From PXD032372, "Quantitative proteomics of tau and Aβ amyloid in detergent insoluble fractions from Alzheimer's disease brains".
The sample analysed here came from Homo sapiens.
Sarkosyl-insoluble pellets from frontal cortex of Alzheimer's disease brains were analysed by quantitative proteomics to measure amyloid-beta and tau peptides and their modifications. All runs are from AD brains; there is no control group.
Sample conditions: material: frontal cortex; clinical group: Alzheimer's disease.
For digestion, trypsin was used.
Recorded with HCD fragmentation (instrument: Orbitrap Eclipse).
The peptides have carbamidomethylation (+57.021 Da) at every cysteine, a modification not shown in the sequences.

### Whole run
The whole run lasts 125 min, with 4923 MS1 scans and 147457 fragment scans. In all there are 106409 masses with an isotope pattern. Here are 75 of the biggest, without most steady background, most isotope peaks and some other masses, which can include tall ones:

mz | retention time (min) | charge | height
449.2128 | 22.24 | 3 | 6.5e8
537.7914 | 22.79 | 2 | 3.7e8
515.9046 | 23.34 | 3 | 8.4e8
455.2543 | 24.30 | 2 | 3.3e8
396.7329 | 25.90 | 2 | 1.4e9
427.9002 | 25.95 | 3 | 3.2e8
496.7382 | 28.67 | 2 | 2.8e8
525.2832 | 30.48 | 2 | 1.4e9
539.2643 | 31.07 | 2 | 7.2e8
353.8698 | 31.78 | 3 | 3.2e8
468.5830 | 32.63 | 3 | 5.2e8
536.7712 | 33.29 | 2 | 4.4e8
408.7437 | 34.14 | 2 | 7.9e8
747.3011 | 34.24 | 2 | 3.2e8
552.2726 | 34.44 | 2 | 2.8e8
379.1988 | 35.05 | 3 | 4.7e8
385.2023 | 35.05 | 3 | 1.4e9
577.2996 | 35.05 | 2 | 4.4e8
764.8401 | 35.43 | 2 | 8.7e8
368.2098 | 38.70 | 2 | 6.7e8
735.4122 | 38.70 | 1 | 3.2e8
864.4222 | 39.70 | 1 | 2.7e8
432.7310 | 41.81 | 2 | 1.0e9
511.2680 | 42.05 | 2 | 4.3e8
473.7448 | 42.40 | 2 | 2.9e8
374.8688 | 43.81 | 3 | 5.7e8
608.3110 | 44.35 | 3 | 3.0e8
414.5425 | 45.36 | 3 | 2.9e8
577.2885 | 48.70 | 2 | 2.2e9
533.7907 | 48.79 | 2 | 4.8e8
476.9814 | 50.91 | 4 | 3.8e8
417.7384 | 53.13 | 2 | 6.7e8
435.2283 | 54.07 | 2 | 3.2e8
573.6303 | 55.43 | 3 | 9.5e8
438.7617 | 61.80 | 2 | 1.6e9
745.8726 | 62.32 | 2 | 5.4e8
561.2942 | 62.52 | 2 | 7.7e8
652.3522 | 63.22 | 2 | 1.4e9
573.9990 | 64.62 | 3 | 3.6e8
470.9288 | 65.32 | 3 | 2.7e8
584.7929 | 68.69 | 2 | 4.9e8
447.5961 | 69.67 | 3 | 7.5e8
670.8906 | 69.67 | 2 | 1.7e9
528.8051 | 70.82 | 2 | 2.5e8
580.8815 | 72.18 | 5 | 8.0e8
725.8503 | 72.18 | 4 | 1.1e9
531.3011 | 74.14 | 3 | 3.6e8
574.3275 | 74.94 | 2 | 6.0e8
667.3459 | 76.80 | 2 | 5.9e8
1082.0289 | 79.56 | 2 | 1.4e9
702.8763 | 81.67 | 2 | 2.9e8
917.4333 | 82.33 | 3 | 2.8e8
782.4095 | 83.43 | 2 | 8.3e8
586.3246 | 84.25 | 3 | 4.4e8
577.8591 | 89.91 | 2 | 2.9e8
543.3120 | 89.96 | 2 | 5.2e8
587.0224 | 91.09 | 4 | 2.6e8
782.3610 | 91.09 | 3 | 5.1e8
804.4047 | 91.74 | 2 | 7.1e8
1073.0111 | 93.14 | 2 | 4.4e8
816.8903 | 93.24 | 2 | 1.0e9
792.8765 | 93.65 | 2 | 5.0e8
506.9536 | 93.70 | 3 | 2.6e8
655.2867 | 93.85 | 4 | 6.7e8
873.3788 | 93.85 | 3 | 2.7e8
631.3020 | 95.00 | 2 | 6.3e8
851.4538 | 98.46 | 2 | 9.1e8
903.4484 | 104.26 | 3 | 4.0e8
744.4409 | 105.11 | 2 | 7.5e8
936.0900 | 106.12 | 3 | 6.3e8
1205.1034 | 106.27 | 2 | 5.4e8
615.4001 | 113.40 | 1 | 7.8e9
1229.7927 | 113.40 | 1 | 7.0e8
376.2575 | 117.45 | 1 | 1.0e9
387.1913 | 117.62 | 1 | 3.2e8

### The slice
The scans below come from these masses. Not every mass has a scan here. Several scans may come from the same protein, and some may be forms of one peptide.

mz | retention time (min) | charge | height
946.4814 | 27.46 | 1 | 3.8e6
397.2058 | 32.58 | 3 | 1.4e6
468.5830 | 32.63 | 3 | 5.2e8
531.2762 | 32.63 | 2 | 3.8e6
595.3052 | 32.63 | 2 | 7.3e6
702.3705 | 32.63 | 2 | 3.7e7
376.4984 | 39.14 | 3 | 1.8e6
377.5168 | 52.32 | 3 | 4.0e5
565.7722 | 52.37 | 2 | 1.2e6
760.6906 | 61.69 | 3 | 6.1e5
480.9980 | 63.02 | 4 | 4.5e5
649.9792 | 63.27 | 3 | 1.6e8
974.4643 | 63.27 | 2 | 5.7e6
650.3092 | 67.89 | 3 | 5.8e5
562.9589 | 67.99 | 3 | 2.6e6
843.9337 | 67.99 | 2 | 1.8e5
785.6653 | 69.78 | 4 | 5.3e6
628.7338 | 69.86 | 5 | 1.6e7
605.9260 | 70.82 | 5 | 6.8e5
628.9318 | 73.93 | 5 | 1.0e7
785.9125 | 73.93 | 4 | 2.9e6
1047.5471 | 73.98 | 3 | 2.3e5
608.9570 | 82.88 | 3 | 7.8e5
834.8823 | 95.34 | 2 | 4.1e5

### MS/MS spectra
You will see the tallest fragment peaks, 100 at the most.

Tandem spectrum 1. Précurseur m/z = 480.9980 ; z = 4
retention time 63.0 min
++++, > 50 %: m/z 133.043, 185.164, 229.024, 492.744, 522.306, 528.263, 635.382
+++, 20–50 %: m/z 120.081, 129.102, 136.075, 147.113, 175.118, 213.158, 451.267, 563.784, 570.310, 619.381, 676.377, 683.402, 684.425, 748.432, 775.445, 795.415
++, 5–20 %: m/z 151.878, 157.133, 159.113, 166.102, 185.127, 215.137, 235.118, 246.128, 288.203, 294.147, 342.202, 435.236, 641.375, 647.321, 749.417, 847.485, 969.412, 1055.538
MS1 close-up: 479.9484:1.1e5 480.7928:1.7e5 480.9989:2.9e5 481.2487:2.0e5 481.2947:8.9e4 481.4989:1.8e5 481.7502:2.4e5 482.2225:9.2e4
Annotated peaks:
m/z 175.118: y1
m/z 288.203: y2
m/z 451.267: y3
m/z 522.306: y4
m/z 635.382: y5
m/z 795.415: y6
m/z 235.118: b2
m/z 570.310: b5
m/z 683.402: b6
m/z 342.202: b6^2+
m/z 435.236: b8^2+
m/z 492.744: b9^2+
m/z 1055.538: b10
m/z 528.263: b10^2+
m/z 563.784: b11^2+
m/z 157.133: int. IA-CO
m/z 185.127: int. IA
m/z 185.164: int. VI-CO
m/z 213.158: int. VI
m/z 133.043: C(cam) immonium
m/z 136.075: Y immonium
Call: PHVHVIGEDAACIAYIR
Chance of being right: 99%
Alternatives: nothing close

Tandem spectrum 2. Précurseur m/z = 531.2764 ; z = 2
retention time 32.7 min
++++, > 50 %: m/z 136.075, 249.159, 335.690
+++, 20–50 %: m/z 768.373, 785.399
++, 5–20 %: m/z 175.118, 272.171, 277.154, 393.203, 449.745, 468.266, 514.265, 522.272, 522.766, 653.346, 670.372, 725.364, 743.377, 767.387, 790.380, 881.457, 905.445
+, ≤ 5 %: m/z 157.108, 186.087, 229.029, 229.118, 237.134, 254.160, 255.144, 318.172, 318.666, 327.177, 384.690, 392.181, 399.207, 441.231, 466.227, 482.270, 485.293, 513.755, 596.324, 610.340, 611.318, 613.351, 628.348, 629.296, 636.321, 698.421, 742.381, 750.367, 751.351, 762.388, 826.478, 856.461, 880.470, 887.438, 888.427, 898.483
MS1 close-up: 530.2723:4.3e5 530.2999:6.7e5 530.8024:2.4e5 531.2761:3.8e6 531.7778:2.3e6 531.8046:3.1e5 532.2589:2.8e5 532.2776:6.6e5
Annotated peaks:
m/z 175.118: y1
m/z 272.171: y2
m/z 485.293: y4
m/z 613.351: y5
m/z 670.372: y6
m/z 335.690: y6^2+
m/z 785.399: y7
m/z 393.203: y7^2+
m/z 898.483: y8
m/z 449.745: y8^2+
m/z 277.154: b2
m/z 392.181: b3
m/z 790.380: b7
m/z 887.438: b8
m/z 157.108: y1-H2O
m/z 254.160: y2-H2O
m/z 255.144: y2-NH3
m/z 468.266: y4-NH3
m/z 596.324: y5-NH3
m/z 653.346: y6-NH3
m/z 327.177: y6-NH3^2+
m/z 767.387: y7-H2O
m/z 768.373: y7-NH3
m/z 384.690: y7-NH3^2+
m/z 880.470: y8-H2O
m/z 881.457: y8-NH3
m/z 441.231: y8-NH3^2+
m/z 249.159: a2
m/z 762.388: a7
m/z 522.272: precursor-H2O^2+
m/z 522.766: precursor-NH3^2+
m/z 186.087: int. GQ
m/z 229.118: int. ID
m/z 399.207: int. GQGR
m/z 136.075: Y immonium
Call: YIDGQGRPR
Chance of being right: 99%
Alternatives: nothing close

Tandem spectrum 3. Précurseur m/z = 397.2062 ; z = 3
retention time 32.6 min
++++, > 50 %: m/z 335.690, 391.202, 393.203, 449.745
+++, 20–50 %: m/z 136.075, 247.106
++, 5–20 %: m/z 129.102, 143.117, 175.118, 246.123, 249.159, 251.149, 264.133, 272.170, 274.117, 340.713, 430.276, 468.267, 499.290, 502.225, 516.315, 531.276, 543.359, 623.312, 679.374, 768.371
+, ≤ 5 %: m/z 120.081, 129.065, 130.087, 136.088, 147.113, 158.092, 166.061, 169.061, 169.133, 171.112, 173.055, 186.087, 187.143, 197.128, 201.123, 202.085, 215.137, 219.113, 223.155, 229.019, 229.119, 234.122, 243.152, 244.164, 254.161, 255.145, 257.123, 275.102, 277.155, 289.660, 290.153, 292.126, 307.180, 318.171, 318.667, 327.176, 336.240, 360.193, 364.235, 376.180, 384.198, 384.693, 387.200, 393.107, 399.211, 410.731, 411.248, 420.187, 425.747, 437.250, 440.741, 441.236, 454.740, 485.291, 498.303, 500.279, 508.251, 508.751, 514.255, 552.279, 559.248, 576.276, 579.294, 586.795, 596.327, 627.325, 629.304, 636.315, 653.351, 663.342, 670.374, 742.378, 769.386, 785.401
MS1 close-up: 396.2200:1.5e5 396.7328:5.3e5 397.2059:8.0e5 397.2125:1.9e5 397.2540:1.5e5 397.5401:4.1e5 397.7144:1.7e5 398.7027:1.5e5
Relative to scan 2, the neutral mass is about 128.06 Da heavier. The peaks in common include that scan's y1, y2, y4, y6, y6^2+, y7, y7^2+ and y8^2+.
Annotated peaks:
m/z 175.118: y1
m/z 272.170: y2
m/z 485.291: y4
m/z 243.152: y4^2+
m/z 307.180: y5^2+
m/z 670.374: y6
m/z 335.690: y6^2+
m/z 785.401: y7
m/z 393.203: y7^2+
m/z 449.745: y8^2+
m/z 531.276: y9^2+
m/z 292.126: b2
m/z 508.251: b9^2+
m/z 158.092: y1-NH3
m/z 254.161: y2-H2O
m/z 255.145: y2-NH3
m/z 411.248: y3-NH3
m/z 468.267: y4-NH3
m/z 596.327: y5-NH3
m/z 653.351: y6-NH3
m/z 327.176: y6-NH3^2+
m/z 768.371: y7-NH3
m/z 384.198: y7-H2O^2+
m/z 384.693: y7-NH3^2+
m/z 440.741: y8-H2O^2+
m/z 441.236: y8-NH3^2+
m/z 274.117: b2-H2O
m/z 275.102: b2-NH3
m/z 387.200: b3-H2O
m/z 502.225: b4-H2O
m/z 559.248: b5-H2O
m/z 264.133: a2
m/z 391.202: precursor-H2O^3+
m/z 173.055: int. DG
m/z 186.087: int. GQ
m/z 201.123: int. ID-CO
m/z 229.119: int. ID
m/z 249.159: int. YI-CO
m/z 277.155: int. YI
m/z 399.211: int. GQGR
m/z 136.075: Y immonium
Call: QYIDGQGRPR
Chance of being right: 99%
Alternatives: nothing close

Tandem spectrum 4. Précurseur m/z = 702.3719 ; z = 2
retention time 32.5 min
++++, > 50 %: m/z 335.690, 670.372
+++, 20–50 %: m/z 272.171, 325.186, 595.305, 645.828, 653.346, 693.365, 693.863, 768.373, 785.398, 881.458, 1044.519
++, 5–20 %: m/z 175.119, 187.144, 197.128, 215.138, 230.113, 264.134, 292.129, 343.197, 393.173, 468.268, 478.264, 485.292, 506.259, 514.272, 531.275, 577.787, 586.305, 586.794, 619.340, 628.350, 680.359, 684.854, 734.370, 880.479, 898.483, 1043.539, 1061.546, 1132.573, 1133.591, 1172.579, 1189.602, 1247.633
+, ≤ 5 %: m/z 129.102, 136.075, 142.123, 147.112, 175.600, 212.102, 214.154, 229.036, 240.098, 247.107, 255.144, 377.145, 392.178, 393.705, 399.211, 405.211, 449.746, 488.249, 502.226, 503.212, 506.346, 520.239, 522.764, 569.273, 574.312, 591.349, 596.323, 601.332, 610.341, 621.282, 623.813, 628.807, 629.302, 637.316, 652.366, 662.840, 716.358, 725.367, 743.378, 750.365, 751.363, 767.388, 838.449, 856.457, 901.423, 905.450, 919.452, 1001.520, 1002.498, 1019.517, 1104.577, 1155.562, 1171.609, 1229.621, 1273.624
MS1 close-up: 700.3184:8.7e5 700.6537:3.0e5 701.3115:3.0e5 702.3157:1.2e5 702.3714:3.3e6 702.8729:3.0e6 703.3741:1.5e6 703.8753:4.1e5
Against scan 3, the neutral mass is about 214.13 Da heavier. The peaks in common include scan 3's y1, y2, y4, y6, y6^2+, y7, y8^2+ and y9^2+. Moved by the same mass: scan 3's b2 to 506.259 (b4 here).
Annotated peaks:
m/z 175.119: y1
m/z 272.171: y2
m/z 485.292: y4
m/z 670.372: y6
m/z 335.690: y6^2+
m/z 785.398: y7
m/z 898.483: y8
m/z 449.746: y8^2+
m/z 1061.546: y9
m/z 531.275: y9^2+
m/z 1189.602: y10
m/z 595.305: y10^2+
m/z 645.828: y11^2+
m/z 215.138: b2
m/z 343.197: b3
m/z 506.259: b4
m/z 619.340: b5
m/z 734.370: b6
m/z 919.452: b8
m/z 1132.573: b10
m/z 1229.621: b11
m/z 255.144: y2-NH3
m/z 468.268: y4-NH3
m/z 596.323: y5-NH3
m/z 653.346: y6-NH3
m/z 767.388: y7-H2O
m/z 768.373: y7-NH3
m/z 880.479: y8-H2O
m/z 881.458: y8-NH3
m/z 1043.539: y9-H2O
m/z 1044.519: y9-NH3
m/z 522.764: y9-NH3^2+
m/z 1172.579: y10-NH3
m/z 586.305: y10-H2O^2+
m/z 586.794: y10-NH3^2+
m/z 1273.624: y11-NH3
m/z 637.316: y11-NH3^2+
m/z 197.128: b2-H2O
m/z 325.186: b3-H2O
m/z 488.249: b4-H2O
m/z 601.332: b5-H2O
m/z 716.358: b6-H2O
m/z 187.144: a2
m/z 478.264: a4
m/z 591.349: a5
m/z 1104.577: a10
m/z 693.365: precursor-H2O^2+
m/z 693.863: precursor-NH3^2+
m/z 212.102: int. TQ-H2O
m/z 230.113: int. TQ
m/z 264.134: int. QY-CO
m/z 292.129: int. QY
m/z 392.178: int. YID
m/z 393.173: int. TQY
m/z 399.211: int. GQGR
m/z 405.211: int. QYI
m/z 520.239: int. QYID
m/z 136.075: Y immonium
Call: LTQYIDGQGRPR
Chance of being right: 99%
Alternatives: nothing close

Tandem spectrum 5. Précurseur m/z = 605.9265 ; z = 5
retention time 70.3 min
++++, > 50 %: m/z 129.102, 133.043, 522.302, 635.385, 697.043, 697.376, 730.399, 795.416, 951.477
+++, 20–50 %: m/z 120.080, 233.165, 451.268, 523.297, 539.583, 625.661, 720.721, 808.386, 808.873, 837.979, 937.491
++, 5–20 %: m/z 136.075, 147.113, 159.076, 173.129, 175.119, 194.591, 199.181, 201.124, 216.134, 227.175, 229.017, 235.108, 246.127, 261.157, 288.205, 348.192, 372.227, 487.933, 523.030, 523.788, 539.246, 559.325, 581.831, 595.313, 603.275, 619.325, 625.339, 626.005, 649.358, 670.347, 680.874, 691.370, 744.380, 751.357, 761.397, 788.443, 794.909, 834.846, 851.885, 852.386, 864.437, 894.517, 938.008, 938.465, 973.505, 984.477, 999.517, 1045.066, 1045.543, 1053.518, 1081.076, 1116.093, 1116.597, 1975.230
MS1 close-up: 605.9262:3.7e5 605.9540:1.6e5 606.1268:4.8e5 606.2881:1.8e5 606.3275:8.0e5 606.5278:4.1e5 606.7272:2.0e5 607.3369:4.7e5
Relative to scan 1, this peptide measures about 1104.63 Da heavier. Shared peaks include that scan's y1, y2, y3, y4, y5 and y6. Moved by the same mass, divided by the ion's charge: that scan's b6^2+ to 894.517 (b16^2+ here), b9^2+ to 1045.066 (b19^2+ here), b11^2+ to 1116.093 (b21^2+ here).
Annotated peaks:
m/z 175.119: y1
m/z 288.205: y2
m/z 451.268: y3
m/z 522.302: y4
m/z 635.385: y5
m/z 795.416: y6
m/z 937.491: y8
m/z 216.134: b2
m/z 788.443: b14^2+
m/z 837.979: b15^2+
m/z 894.517: b16^2+
m/z 1045.066: b19^2+
m/z 697.043: b19^3+
m/z 720.721: b20^3+
m/z 1116.093: b21^2+
m/z 348.192: int. IAY
m/z 133.043: C(cam) immonium
m/z 136.075: Y immonium
m/z 697.376: b19^3+ isotope
m/z 1116.597: b21^2+ isotope
Call: SKPIHTTILNPHVHVIGEDAACIAYIR
Chance of being right: 90%
Alternatives: nothing close

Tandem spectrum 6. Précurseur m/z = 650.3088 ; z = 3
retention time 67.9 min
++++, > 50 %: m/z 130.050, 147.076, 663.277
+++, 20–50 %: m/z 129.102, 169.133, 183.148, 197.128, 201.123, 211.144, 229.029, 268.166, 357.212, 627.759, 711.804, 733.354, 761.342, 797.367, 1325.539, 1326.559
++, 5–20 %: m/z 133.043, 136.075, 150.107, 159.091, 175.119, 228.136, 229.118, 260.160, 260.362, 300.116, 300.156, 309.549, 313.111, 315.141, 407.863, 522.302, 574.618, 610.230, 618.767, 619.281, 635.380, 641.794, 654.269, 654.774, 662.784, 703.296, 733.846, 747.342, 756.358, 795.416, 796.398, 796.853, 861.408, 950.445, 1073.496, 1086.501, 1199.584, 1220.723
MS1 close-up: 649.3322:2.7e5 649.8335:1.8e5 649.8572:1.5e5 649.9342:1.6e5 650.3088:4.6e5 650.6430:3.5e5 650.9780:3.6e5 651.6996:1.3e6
Annotated peaks:
m/z 147.076: y1
m/z 260.160: y2
m/z 357.212: y3
m/z 315.141: b2
m/z 627.759: b10^2+
m/z 1325.539: b11
m/z 663.277: b11^2+
m/z 711.804: b12^2+
m/z 761.342: b13^2+
m/z 796.853: b14^2+
m/z 130.050: y1-NH3
m/z 654.269: b11-H2O^2+
m/z 654.774: b11-NH3^2+
m/z 703.296: b12-NH3^2+
m/z 169.133: int. PV-CO
m/z 183.148: int. PL-CO
m/z 197.128: int. PV
m/z 211.144: int. PL
m/z 268.166: int. APV
m/z 133.043: C(cam) immonium
m/z 159.091: W immonium
Call: WQN(deam)VHFHCSGAPVAPLQ
Chance of being right: 90%
Alternatives: nothing close

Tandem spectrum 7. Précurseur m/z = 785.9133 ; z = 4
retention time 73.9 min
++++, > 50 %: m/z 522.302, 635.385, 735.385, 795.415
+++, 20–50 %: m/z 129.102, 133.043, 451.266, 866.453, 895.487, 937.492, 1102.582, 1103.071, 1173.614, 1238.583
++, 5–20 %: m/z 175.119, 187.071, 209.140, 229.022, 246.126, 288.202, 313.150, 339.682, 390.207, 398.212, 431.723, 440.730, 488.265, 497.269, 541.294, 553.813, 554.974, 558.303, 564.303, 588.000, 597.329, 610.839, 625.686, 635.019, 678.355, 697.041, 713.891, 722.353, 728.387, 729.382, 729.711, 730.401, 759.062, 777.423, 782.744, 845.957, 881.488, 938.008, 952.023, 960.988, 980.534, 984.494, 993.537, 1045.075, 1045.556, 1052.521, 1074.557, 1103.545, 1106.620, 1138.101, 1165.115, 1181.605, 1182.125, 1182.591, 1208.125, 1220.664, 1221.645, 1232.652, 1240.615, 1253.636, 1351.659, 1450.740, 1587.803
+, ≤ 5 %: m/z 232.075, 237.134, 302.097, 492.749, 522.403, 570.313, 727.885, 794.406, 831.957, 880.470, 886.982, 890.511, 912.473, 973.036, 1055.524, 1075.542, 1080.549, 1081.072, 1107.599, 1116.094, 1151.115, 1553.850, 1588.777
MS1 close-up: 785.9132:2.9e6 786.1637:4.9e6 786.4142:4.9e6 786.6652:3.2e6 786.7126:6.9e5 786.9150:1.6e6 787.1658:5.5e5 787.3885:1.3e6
Relative to scan 5, this peptide measures about 115.03 Da heavier. Recurring here: that scan's y1, y2, y3, y4, y5, y6 and y8. Moved by the same mass, divided by the ion's charge: scan 5's b14^2+ to 845.957 (b15^2+ here), b15^2+ to 895.487 (b16^2+ here), b16^2+ to 952.023 (b17^2+ here), b19^2+ to 1102.582 (b20^2+ here), b19^3+ to 735.385 (b20^3+ here).
Annotated peaks:
m/z 175.119: y1
m/z 288.202: y2
m/z 451.266: y3
m/z 522.302: y4
m/z 635.385: y5
m/z 795.415: y6
m/z 398.212: y6^2+
m/z 866.453: y7
m/z 937.492: y8
m/z 1052.521: y9
m/z 1238.583: y11
m/z 1351.659: y12
m/z 1450.740: y13
m/z 1587.803: y14
m/z 794.406: y14^2+
m/z 912.473: y16^2+
m/z 960.988: y17^2+
m/z 1074.557: y19^2+
m/z 1181.605: y21^2+
m/z 541.294: b5
m/z 678.355: b6
m/z 339.682: b6^2+
m/z 390.207: b7^2+
m/z 440.730: b8^2+
m/z 993.537: b9
m/z 497.269: b9^2+
m/z 1106.620: b10
m/z 553.813: b10^2+
m/z 1220.664: b11
m/z 610.839: b11^2+
m/z 727.885: b13^2+
m/z 1553.850: b14
m/z 777.423: b14^2+
m/z 845.957: b15^2+
m/z 564.303: b15^3+
m/z 895.487: b16^2+
m/z 597.329: b16^3+
m/z 952.023: b17^2+
m/z 635.019: b17^3+
m/z 980.534: b18^2+
m/z 1045.075: b19^2+
m/z 697.041: b19^3+
m/z 1102.582: b20^2+
m/z 735.385: b20^3+
m/z 1138.101: b21^2+
m/z 759.062: b21^3+
m/z 1173.614: b22^2+
m/z 782.744: b22^3+
m/z 1253.636: b23^2+
m/z 313.150: b3-H2O
m/z 431.723: b8-H2O^2+
m/z 488.265: b9-H2O^2+
m/z 886.982: b16-NH3^2+
m/z 1165.115: b22-NH3^2+
m/z 187.071: int. GE
m/z 209.140: int. HV-CO
m/z 232.075: int. AC
m/z 237.134: int. HV
m/z 302.097: int. GED
m/z 570.313: int. PHVHV
m/z 133.043: C(cam) immonium
m/z 728.387: b13^2+ isotope
Call: N(deam)SKPIHTTILNPHVHVIGEDAACIAYIR
Chance of being right: 95%
Alternatives: nothing close

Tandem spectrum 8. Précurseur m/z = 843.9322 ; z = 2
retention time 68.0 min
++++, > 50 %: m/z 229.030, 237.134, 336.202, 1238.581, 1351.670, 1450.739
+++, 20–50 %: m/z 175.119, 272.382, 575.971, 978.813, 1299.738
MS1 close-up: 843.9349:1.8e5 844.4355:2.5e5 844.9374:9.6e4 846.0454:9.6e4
Against scan 7, this peptide measures about 1453.77 Da lighter. The peaks in common include that scan's y1, y11, y12 and y13.
Annotated peaks:
m/z 175.119: y1
m/z 1238.581: y11
m/z 1351.670: y12
m/z 1450.739: y13
m/z 237.134: b2
m/z 336.202: b3
Call: VHVIGEDAACIAYIR
Chance of being right: 90%
Alternatives: nothing close

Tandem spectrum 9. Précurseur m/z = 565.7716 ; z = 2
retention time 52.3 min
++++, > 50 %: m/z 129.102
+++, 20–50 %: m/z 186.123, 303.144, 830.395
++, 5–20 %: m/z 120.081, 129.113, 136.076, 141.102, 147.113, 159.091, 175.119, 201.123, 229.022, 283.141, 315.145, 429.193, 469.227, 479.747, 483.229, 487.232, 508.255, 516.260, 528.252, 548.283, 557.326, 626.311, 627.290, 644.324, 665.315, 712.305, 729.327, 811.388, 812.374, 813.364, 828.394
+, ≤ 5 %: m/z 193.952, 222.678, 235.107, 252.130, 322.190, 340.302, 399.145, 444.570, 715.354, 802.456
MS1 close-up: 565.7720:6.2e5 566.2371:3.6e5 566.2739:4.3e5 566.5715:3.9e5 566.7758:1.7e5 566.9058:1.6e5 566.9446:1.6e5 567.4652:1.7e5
Annotated peaks:
m/z 303.144: y2
m/z 516.260: y4
m/z 644.324: y5
m/z 830.395: y6
m/z 479.747: y7^2+
m/z 508.255: y8^2+
m/z 487.232: b4
m/z 729.327: b6
m/z 828.394: b7
m/z 483.229: b8^2+
m/z 627.290: y5-NH3
m/z 813.364: y6-NH3
m/z 283.141: b3-H2O
m/z 469.227: b4-H2O
m/z 712.305: b6-NH3
m/z 811.388: b7-NH3
m/z 186.123: int. GK
m/z 315.145: int. WQ
m/z 528.252: int. WQNV
m/z 120.081: F immonium
m/z 159.091: W immonium
Call: DGKWQNVHF
Chance of being right: 99%
Alternatives: nothing close

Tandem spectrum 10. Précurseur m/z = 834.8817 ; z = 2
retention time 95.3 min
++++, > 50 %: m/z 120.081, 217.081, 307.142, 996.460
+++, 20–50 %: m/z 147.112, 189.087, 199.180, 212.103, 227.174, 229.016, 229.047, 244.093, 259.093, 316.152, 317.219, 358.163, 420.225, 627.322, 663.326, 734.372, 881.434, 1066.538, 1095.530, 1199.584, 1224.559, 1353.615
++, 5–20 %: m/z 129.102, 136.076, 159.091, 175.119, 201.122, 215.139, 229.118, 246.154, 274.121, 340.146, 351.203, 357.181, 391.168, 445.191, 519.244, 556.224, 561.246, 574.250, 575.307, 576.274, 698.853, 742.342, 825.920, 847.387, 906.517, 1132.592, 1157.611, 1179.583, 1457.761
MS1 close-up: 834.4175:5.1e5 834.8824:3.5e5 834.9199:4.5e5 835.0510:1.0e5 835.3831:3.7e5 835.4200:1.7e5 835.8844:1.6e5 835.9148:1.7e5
Annotated peaks:
m/z 147.112: y1
m/z 307.142: y2
m/z 420.225: y3
m/z 663.326: y5
m/z 734.372: y6
m/z 881.434: y7
m/z 996.460: y8
m/z 1095.530: y9
m/z 1224.559: y10
m/z 1353.615: y11
m/z 217.081: b2
m/z 316.152: b3
m/z 445.191: b4
m/z 129.102: y1-H2O
m/z 556.224: b5-H2O
m/z 189.087: a2
m/z 201.122: int. EV-CO
m/z 229.118: int. EV
m/z 259.093: int. EE
m/z 274.121: int. LC
m/z 120.081: F immonium
m/z 159.091: W immonium
Call: SEVEEVDFAGWLCK
Chance of being right: 99%
Alternatives: nothing close

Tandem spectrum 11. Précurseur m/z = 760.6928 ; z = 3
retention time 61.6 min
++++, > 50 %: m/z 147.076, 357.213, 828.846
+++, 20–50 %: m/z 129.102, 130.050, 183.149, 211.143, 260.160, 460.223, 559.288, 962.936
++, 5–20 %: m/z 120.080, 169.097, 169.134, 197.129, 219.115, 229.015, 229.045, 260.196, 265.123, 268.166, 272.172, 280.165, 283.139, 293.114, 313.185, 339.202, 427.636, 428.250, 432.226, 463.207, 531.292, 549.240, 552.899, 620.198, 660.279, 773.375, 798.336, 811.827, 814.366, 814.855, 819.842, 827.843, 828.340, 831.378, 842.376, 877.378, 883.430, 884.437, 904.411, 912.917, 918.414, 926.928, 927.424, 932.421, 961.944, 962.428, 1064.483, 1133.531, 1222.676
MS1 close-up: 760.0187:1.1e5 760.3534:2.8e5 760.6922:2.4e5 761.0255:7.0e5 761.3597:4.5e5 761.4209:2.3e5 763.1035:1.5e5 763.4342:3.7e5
Annotated peaks:
m/z 147.076: y1
m/z 260.160: y2
m/z 357.213: y3
m/z 428.250: y4
m/z 828.846: b14^2+
m/z 877.378: b15^2+
m/z 962.428: b17^2+
m/z 130.050: y1-NH3
m/z 339.202: y3-H2O
m/z 283.139: b3-H2O
m/z 842.376: b7-H2O
m/z 819.842: b14-H2O^2+
m/z 169.097: int. AP
m/z 169.134: int. PV-CO
m/z 183.149: int. PL-CO
m/z 197.129: int. PV
m/z 211.143: int. PL
m/z 268.166: int. APV
m/z 120.080: F immonium
m/z 962.936: b17^2+ isotope
Call: DGKW(diox)QNVHFHCSGAPVAPLQ
Chance of being right: 35%
Alternatives: nothing close

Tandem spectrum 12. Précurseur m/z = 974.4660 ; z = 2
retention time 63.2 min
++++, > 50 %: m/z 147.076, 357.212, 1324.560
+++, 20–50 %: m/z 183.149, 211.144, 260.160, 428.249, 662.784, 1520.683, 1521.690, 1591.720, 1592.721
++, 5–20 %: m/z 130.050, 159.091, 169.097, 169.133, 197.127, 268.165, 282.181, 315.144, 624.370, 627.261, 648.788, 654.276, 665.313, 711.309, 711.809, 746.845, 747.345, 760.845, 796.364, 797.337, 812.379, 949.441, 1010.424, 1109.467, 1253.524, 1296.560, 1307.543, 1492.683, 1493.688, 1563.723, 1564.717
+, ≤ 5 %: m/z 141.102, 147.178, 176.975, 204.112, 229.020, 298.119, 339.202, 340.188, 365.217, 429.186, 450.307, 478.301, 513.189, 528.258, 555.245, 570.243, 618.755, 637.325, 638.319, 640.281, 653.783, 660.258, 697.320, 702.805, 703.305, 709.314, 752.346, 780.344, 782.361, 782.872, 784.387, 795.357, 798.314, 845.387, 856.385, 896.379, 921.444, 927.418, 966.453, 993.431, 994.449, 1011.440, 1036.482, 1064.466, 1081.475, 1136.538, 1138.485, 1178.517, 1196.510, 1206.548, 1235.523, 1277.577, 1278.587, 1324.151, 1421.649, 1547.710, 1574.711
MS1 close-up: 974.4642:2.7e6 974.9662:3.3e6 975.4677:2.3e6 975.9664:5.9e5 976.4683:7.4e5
Against scan 6, the neutral mass is about 0.99 Da lighter. Shared peaks include that scan's b2, y1, y2 and y3. Moved by the same mass, divided by the ion's charge: that scan's b10^2+ to 627.261, b11 to 1324.560, b11^2+ to 662.784, b12^2+ to 711.309, b13^2+ to 760.845.
Annotated peaks:
m/z 147.076: y1
m/z 260.160: y2
m/z 357.212: y3
m/z 428.249: y4
m/z 624.370: y6
m/z 315.144: b2
m/z 429.186: b3
m/z 528.258: b4
m/z 665.313: b5
m/z 812.379: b6
m/z 949.441: b7
m/z 1109.467: b8
m/z 1196.510: b9
m/z 1253.524: b10
m/z 627.261: b10^2+
m/z 1324.560: b11
m/z 662.784: b11^2+
m/z 711.309: b12^2+
m/z 1520.683: b13
m/z 760.845: b13^2+
m/z 1591.720: b14
m/z 796.364: b14^2+
m/z 130.050: y1-NH3
m/z 339.202: y3-H2O
m/z 340.188: y3-NH3
m/z 298.119: b2-NH3
m/z 795.357: b6-NH3
m/z 1235.523: b10-H2O
m/z 618.755: b10-NH3^2+
m/z 1307.543: b11-NH3
m/z 653.783: b11-H2O^2+
m/z 654.276: b11-NH3^2+
m/z 784.387: a6
m/z 921.444: a7
m/z 1081.475: a8
m/z 1296.560: a11
m/z 1492.683: a13
m/z 1563.723: a14
m/z 141.102: int. AP-CO
m/z 169.097: int. AP
m/z 169.133: int. PV-CO
m/z 183.149: int. PL-CO
m/z 197.127: int. PV
m/z 211.144: int. PL
m/z 268.165: int. APV
m/z 282.181: int. APL
m/z 365.217: int. PVAP
m/z 478.301: int. PVAPL
m/z 159.091: W immonium
m/z 711.809: b12^2+ isotope
m/z 1493.688: a13 isotope
m/z 1521.690: b13 isotope
m/z 1564.717: a14 isotope
m/z 1592.721: b14 isotope
Call: WQNVHFHCSGAPVAPLQ
Chance of being right: 99%
Alternatives: nothing close

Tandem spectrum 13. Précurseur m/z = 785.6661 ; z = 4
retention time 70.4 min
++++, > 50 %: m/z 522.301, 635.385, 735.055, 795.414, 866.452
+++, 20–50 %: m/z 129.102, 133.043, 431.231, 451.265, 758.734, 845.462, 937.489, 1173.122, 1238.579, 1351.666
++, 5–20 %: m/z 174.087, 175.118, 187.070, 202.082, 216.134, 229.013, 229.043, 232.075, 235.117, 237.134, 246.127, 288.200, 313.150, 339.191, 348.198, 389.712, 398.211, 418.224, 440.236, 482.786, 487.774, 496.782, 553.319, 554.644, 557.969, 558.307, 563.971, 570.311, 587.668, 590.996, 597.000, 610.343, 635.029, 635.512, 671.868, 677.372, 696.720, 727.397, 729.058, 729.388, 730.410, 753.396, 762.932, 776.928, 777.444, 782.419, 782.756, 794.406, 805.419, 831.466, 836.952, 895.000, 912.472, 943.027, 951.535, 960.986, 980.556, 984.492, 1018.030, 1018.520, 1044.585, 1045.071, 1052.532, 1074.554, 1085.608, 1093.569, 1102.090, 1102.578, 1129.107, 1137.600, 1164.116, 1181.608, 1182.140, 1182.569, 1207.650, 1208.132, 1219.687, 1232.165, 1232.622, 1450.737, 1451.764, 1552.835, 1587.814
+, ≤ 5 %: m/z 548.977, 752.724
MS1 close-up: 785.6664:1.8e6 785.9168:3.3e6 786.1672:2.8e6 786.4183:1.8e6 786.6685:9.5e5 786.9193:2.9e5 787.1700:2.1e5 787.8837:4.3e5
Against scan 7, the neutral mass is about 0.99 Da lighter. The peaks in common include that scan's y12, y13, y14, y14^2+, y16^2+, y17^2+, y19^2+ and y21^2+. Shifted by that mass, divided by the ion's charge: scan 7's b6 to 677.372, b6^2+ to 339.191, b7^2+ to 389.712, b8^2+ to 440.236, b9^2+ to 496.782.
Annotated peaks:
m/z 175.118: y1
m/z 288.200: y2
m/z 451.265: y3
m/z 522.301: y4
m/z 635.385: y5
m/z 795.414: y6
m/z 398.211: y6^2+
m/z 866.452: y7
m/z 937.489: y8
m/z 1052.532: y9
m/z 1238.579: y11
m/z 1351.666: y12
m/z 1450.737: y13
m/z 1587.814: y14
m/z 794.406: y14^2+
m/z 912.472: y16^2+
m/z 960.986: y17^2+
m/z 1074.554: y19^2+
m/z 1181.608: y21^2+
m/z 202.082: b2
m/z 677.372: b6
m/z 339.191: b6^2+
m/z 389.712: b7^2+
m/z 440.236: b8^2+
m/z 496.782: b9^2+
m/z 553.319: b10^2+
m/z 1219.687: b11
m/z 610.343: b11^2+
m/z 727.397: b13^2+
m/z 1552.835: b14
m/z 776.928: b14^2+
m/z 845.462: b15^2+
m/z 563.971: b15^3+
m/z 895.000: b16^2+
m/z 597.000: b16^3+
m/z 951.535: b17^2+
m/z 1044.585: b19^2+
m/z 696.720: b19^3+
m/z 1102.090: b20^2+
m/z 735.055: b20^3+
m/z 1137.600: b21^2+
m/z 758.734: b21^3+
m/z 1173.122: b22^2+
m/z 782.419: b22^3+
m/z 313.150: b3-NH3
m/z 431.231: b8-H2O^2+
m/z 487.774: b9-H2O^2+
m/z 836.952: b15-NH3^2+
m/z 943.027: b17-NH3^2+
m/z 1093.569: b20-NH3^2+
m/z 1164.116: b22-H2O^2+
m/z 174.087: a2
m/z 187.070: int. GE
m/z 216.134: int. SK
m/z 232.075: int. AC
m/z 235.117: int. PH
m/z 237.134: int. HV
m/z 570.311: int. PHVHV
m/z 133.043: C(cam) immonium
m/z 782.756: b22^3+ isotope
Call: NSKPIHTTILNPHVHVIGEDAACIAYIR
Chance of being right: 99%
Alternatives: nothing close

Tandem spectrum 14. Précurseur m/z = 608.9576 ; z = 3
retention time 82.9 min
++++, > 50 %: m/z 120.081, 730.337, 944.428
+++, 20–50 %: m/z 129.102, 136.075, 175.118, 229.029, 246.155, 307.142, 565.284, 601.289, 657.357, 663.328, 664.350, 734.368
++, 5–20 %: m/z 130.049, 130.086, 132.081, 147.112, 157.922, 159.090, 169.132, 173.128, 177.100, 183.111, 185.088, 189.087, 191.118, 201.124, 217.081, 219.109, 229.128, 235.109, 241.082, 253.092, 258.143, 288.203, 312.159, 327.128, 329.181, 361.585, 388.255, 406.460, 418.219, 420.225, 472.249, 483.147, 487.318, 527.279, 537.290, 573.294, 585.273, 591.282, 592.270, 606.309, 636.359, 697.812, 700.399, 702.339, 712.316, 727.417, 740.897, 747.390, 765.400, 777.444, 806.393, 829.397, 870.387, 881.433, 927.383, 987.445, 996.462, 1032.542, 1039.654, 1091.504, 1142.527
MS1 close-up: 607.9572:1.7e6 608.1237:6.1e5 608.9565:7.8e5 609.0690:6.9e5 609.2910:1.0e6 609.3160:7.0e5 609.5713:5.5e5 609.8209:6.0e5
Compared with scan 10, the neutral mass is about 156.10 Da heavier. Recurring here: that scan's y1, y2, y3, y5, y6, y7 and y8. Shifted by that mass: that scan's b3 to 472.249 (b4 here), b4 to 601.289 (b5 here).
Annotated peaks:
m/z 147.112: y1
m/z 307.142: y2
m/z 420.225: y3
m/z 606.309: y4
m/z 663.328: y5
m/z 734.368: y6
m/z 881.433: y7
m/z 996.462: y8
m/z 472.249: b4
m/z 601.289: b5
m/z 730.337: b6
m/z 829.397: b7
m/z 944.428: b8
m/z 1091.504: b9
m/z 129.102: y1-H2O
m/z 130.086: y1-NH3
m/z 712.316: b6-H2O
m/z 573.294: a5
m/z 702.339: a6
m/z 189.087: int. SE-CO
m/z 217.081: int. SE
m/z 120.081: F immonium
m/z 159.090: W immonium
Call: RSEVEEVDFAGWLCK
Chance of being right: 99%
Alternatives: nothing close

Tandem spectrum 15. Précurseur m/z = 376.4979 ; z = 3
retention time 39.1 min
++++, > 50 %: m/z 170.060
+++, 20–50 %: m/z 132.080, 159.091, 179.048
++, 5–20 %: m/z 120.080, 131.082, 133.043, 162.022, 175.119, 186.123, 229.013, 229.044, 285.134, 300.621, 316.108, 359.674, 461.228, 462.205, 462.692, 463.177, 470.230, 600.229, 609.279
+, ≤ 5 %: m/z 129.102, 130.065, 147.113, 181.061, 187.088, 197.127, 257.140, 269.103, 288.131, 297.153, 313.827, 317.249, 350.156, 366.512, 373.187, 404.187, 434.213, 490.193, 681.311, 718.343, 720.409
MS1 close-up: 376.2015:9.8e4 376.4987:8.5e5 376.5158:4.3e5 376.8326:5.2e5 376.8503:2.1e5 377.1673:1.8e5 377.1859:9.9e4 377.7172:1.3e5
Annotated peaks:
m/z 179.048: y1
m/z 316.108: y2
m/z 463.177: y3
m/z 600.229: y4
m/z 300.621: y4^2+
m/z 350.156: y5^2+
m/z 462.692: y7-NH3^2+
m/z 120.080: F immonium
m/z 133.043: C(cam) immonium
m/z 159.091: W immonium
Call: WQNVHFHC
Chance of being right: 99%
Alternatives: nothing close

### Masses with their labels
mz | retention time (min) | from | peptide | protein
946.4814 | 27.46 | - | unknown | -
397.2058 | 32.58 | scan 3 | QYIDGQGRPR | CAMK2B (or a close relative)
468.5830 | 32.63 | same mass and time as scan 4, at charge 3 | LTQYIDGQGRPR | CAMK2B (or a close relative)
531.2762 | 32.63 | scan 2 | YIDGQGRPR | CAMK2B (or a close relative)
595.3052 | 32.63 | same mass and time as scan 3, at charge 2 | QYIDGQGRPR | CAMK2B (or a close relative)
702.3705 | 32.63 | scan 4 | LTQYIDGQGRPR | CAMK2B (or a close relative)
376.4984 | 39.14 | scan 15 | WQNVHFHC | CAMK2B
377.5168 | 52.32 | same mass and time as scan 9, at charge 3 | DGKWQNVHF | CAMK2B (or a close relative)
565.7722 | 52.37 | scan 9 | DGKWQNVHF | CAMK2B (or a close relative)
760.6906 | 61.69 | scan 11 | DGKW(diox)QNVHFHCSGAPVAPLQ (only a guess) | CAMK2B, if the peptide is right
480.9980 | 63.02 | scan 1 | PHVHVIGEDAACIAYIR | CAMK2B (or a close relative)
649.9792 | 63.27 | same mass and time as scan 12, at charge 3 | WQNVHFHCSGAPVAPLQ | CAMK2B
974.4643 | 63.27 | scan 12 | WQNVHFHCSGAPVAPLQ | CAMK2B
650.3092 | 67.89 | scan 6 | WQN(deam)VHFHCSGAPVAPLQ | CAMK2B
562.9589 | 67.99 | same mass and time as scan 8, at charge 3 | VHVIGEDAACIAYIR | CAMK2B (or a close relative)
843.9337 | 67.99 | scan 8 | VHVIGEDAACIAYIR | CAMK2B (or a close relative)
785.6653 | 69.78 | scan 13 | NSKPIHTTILNPHVHVIGEDAACIAYIR | CAMK2B (or a close relative)
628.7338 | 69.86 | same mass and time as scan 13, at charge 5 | NSKPIHTTILNPHVHVIGEDAACIAYIR | CAMK2B (or a close relative)
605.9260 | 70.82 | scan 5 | SKPIHTTILNPHVHVIGEDAACIAYIR | CAMK2B (or a close relative)
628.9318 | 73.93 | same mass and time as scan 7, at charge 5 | N(deam)SKPIHTTILNPHVHVIGEDAACIAYIR | CAMK2B (or a close relative)
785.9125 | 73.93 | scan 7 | N(deam)SKPIHTTILNPHVHVIGEDAACIAYIR | CAMK2B (or a close relative)
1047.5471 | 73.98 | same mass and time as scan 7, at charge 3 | N(deam)SKPIHTTILNPHVHVIGEDAACIAYIR | CAMK2B (or a close relative)
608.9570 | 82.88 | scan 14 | RSEVEEVDFAGWLCK | MAP2K2
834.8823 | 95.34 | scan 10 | SEVEEVDFAGWLCK | MAP2K2

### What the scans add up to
- Scans 1, 2, 3, 4, 5, 6, 7, 8, 9, 12, 13 and 15: 10 peptides of Calcium/calmodulin-dependent protein kinase type II subunit beta (CAMK2B, Q13554). These scans cover residues 594-633 and 647-666 of its 666 residues. 8 of the peptides could also come from a close relative. Scan 11 may belong here too.
- Scans 10 and 14: 2 peptides of Dual specificity mitogen-activated protein kinase kinase 2 (MAP2K2, P36507). These scans cover residues 371-385 of its 400 residues.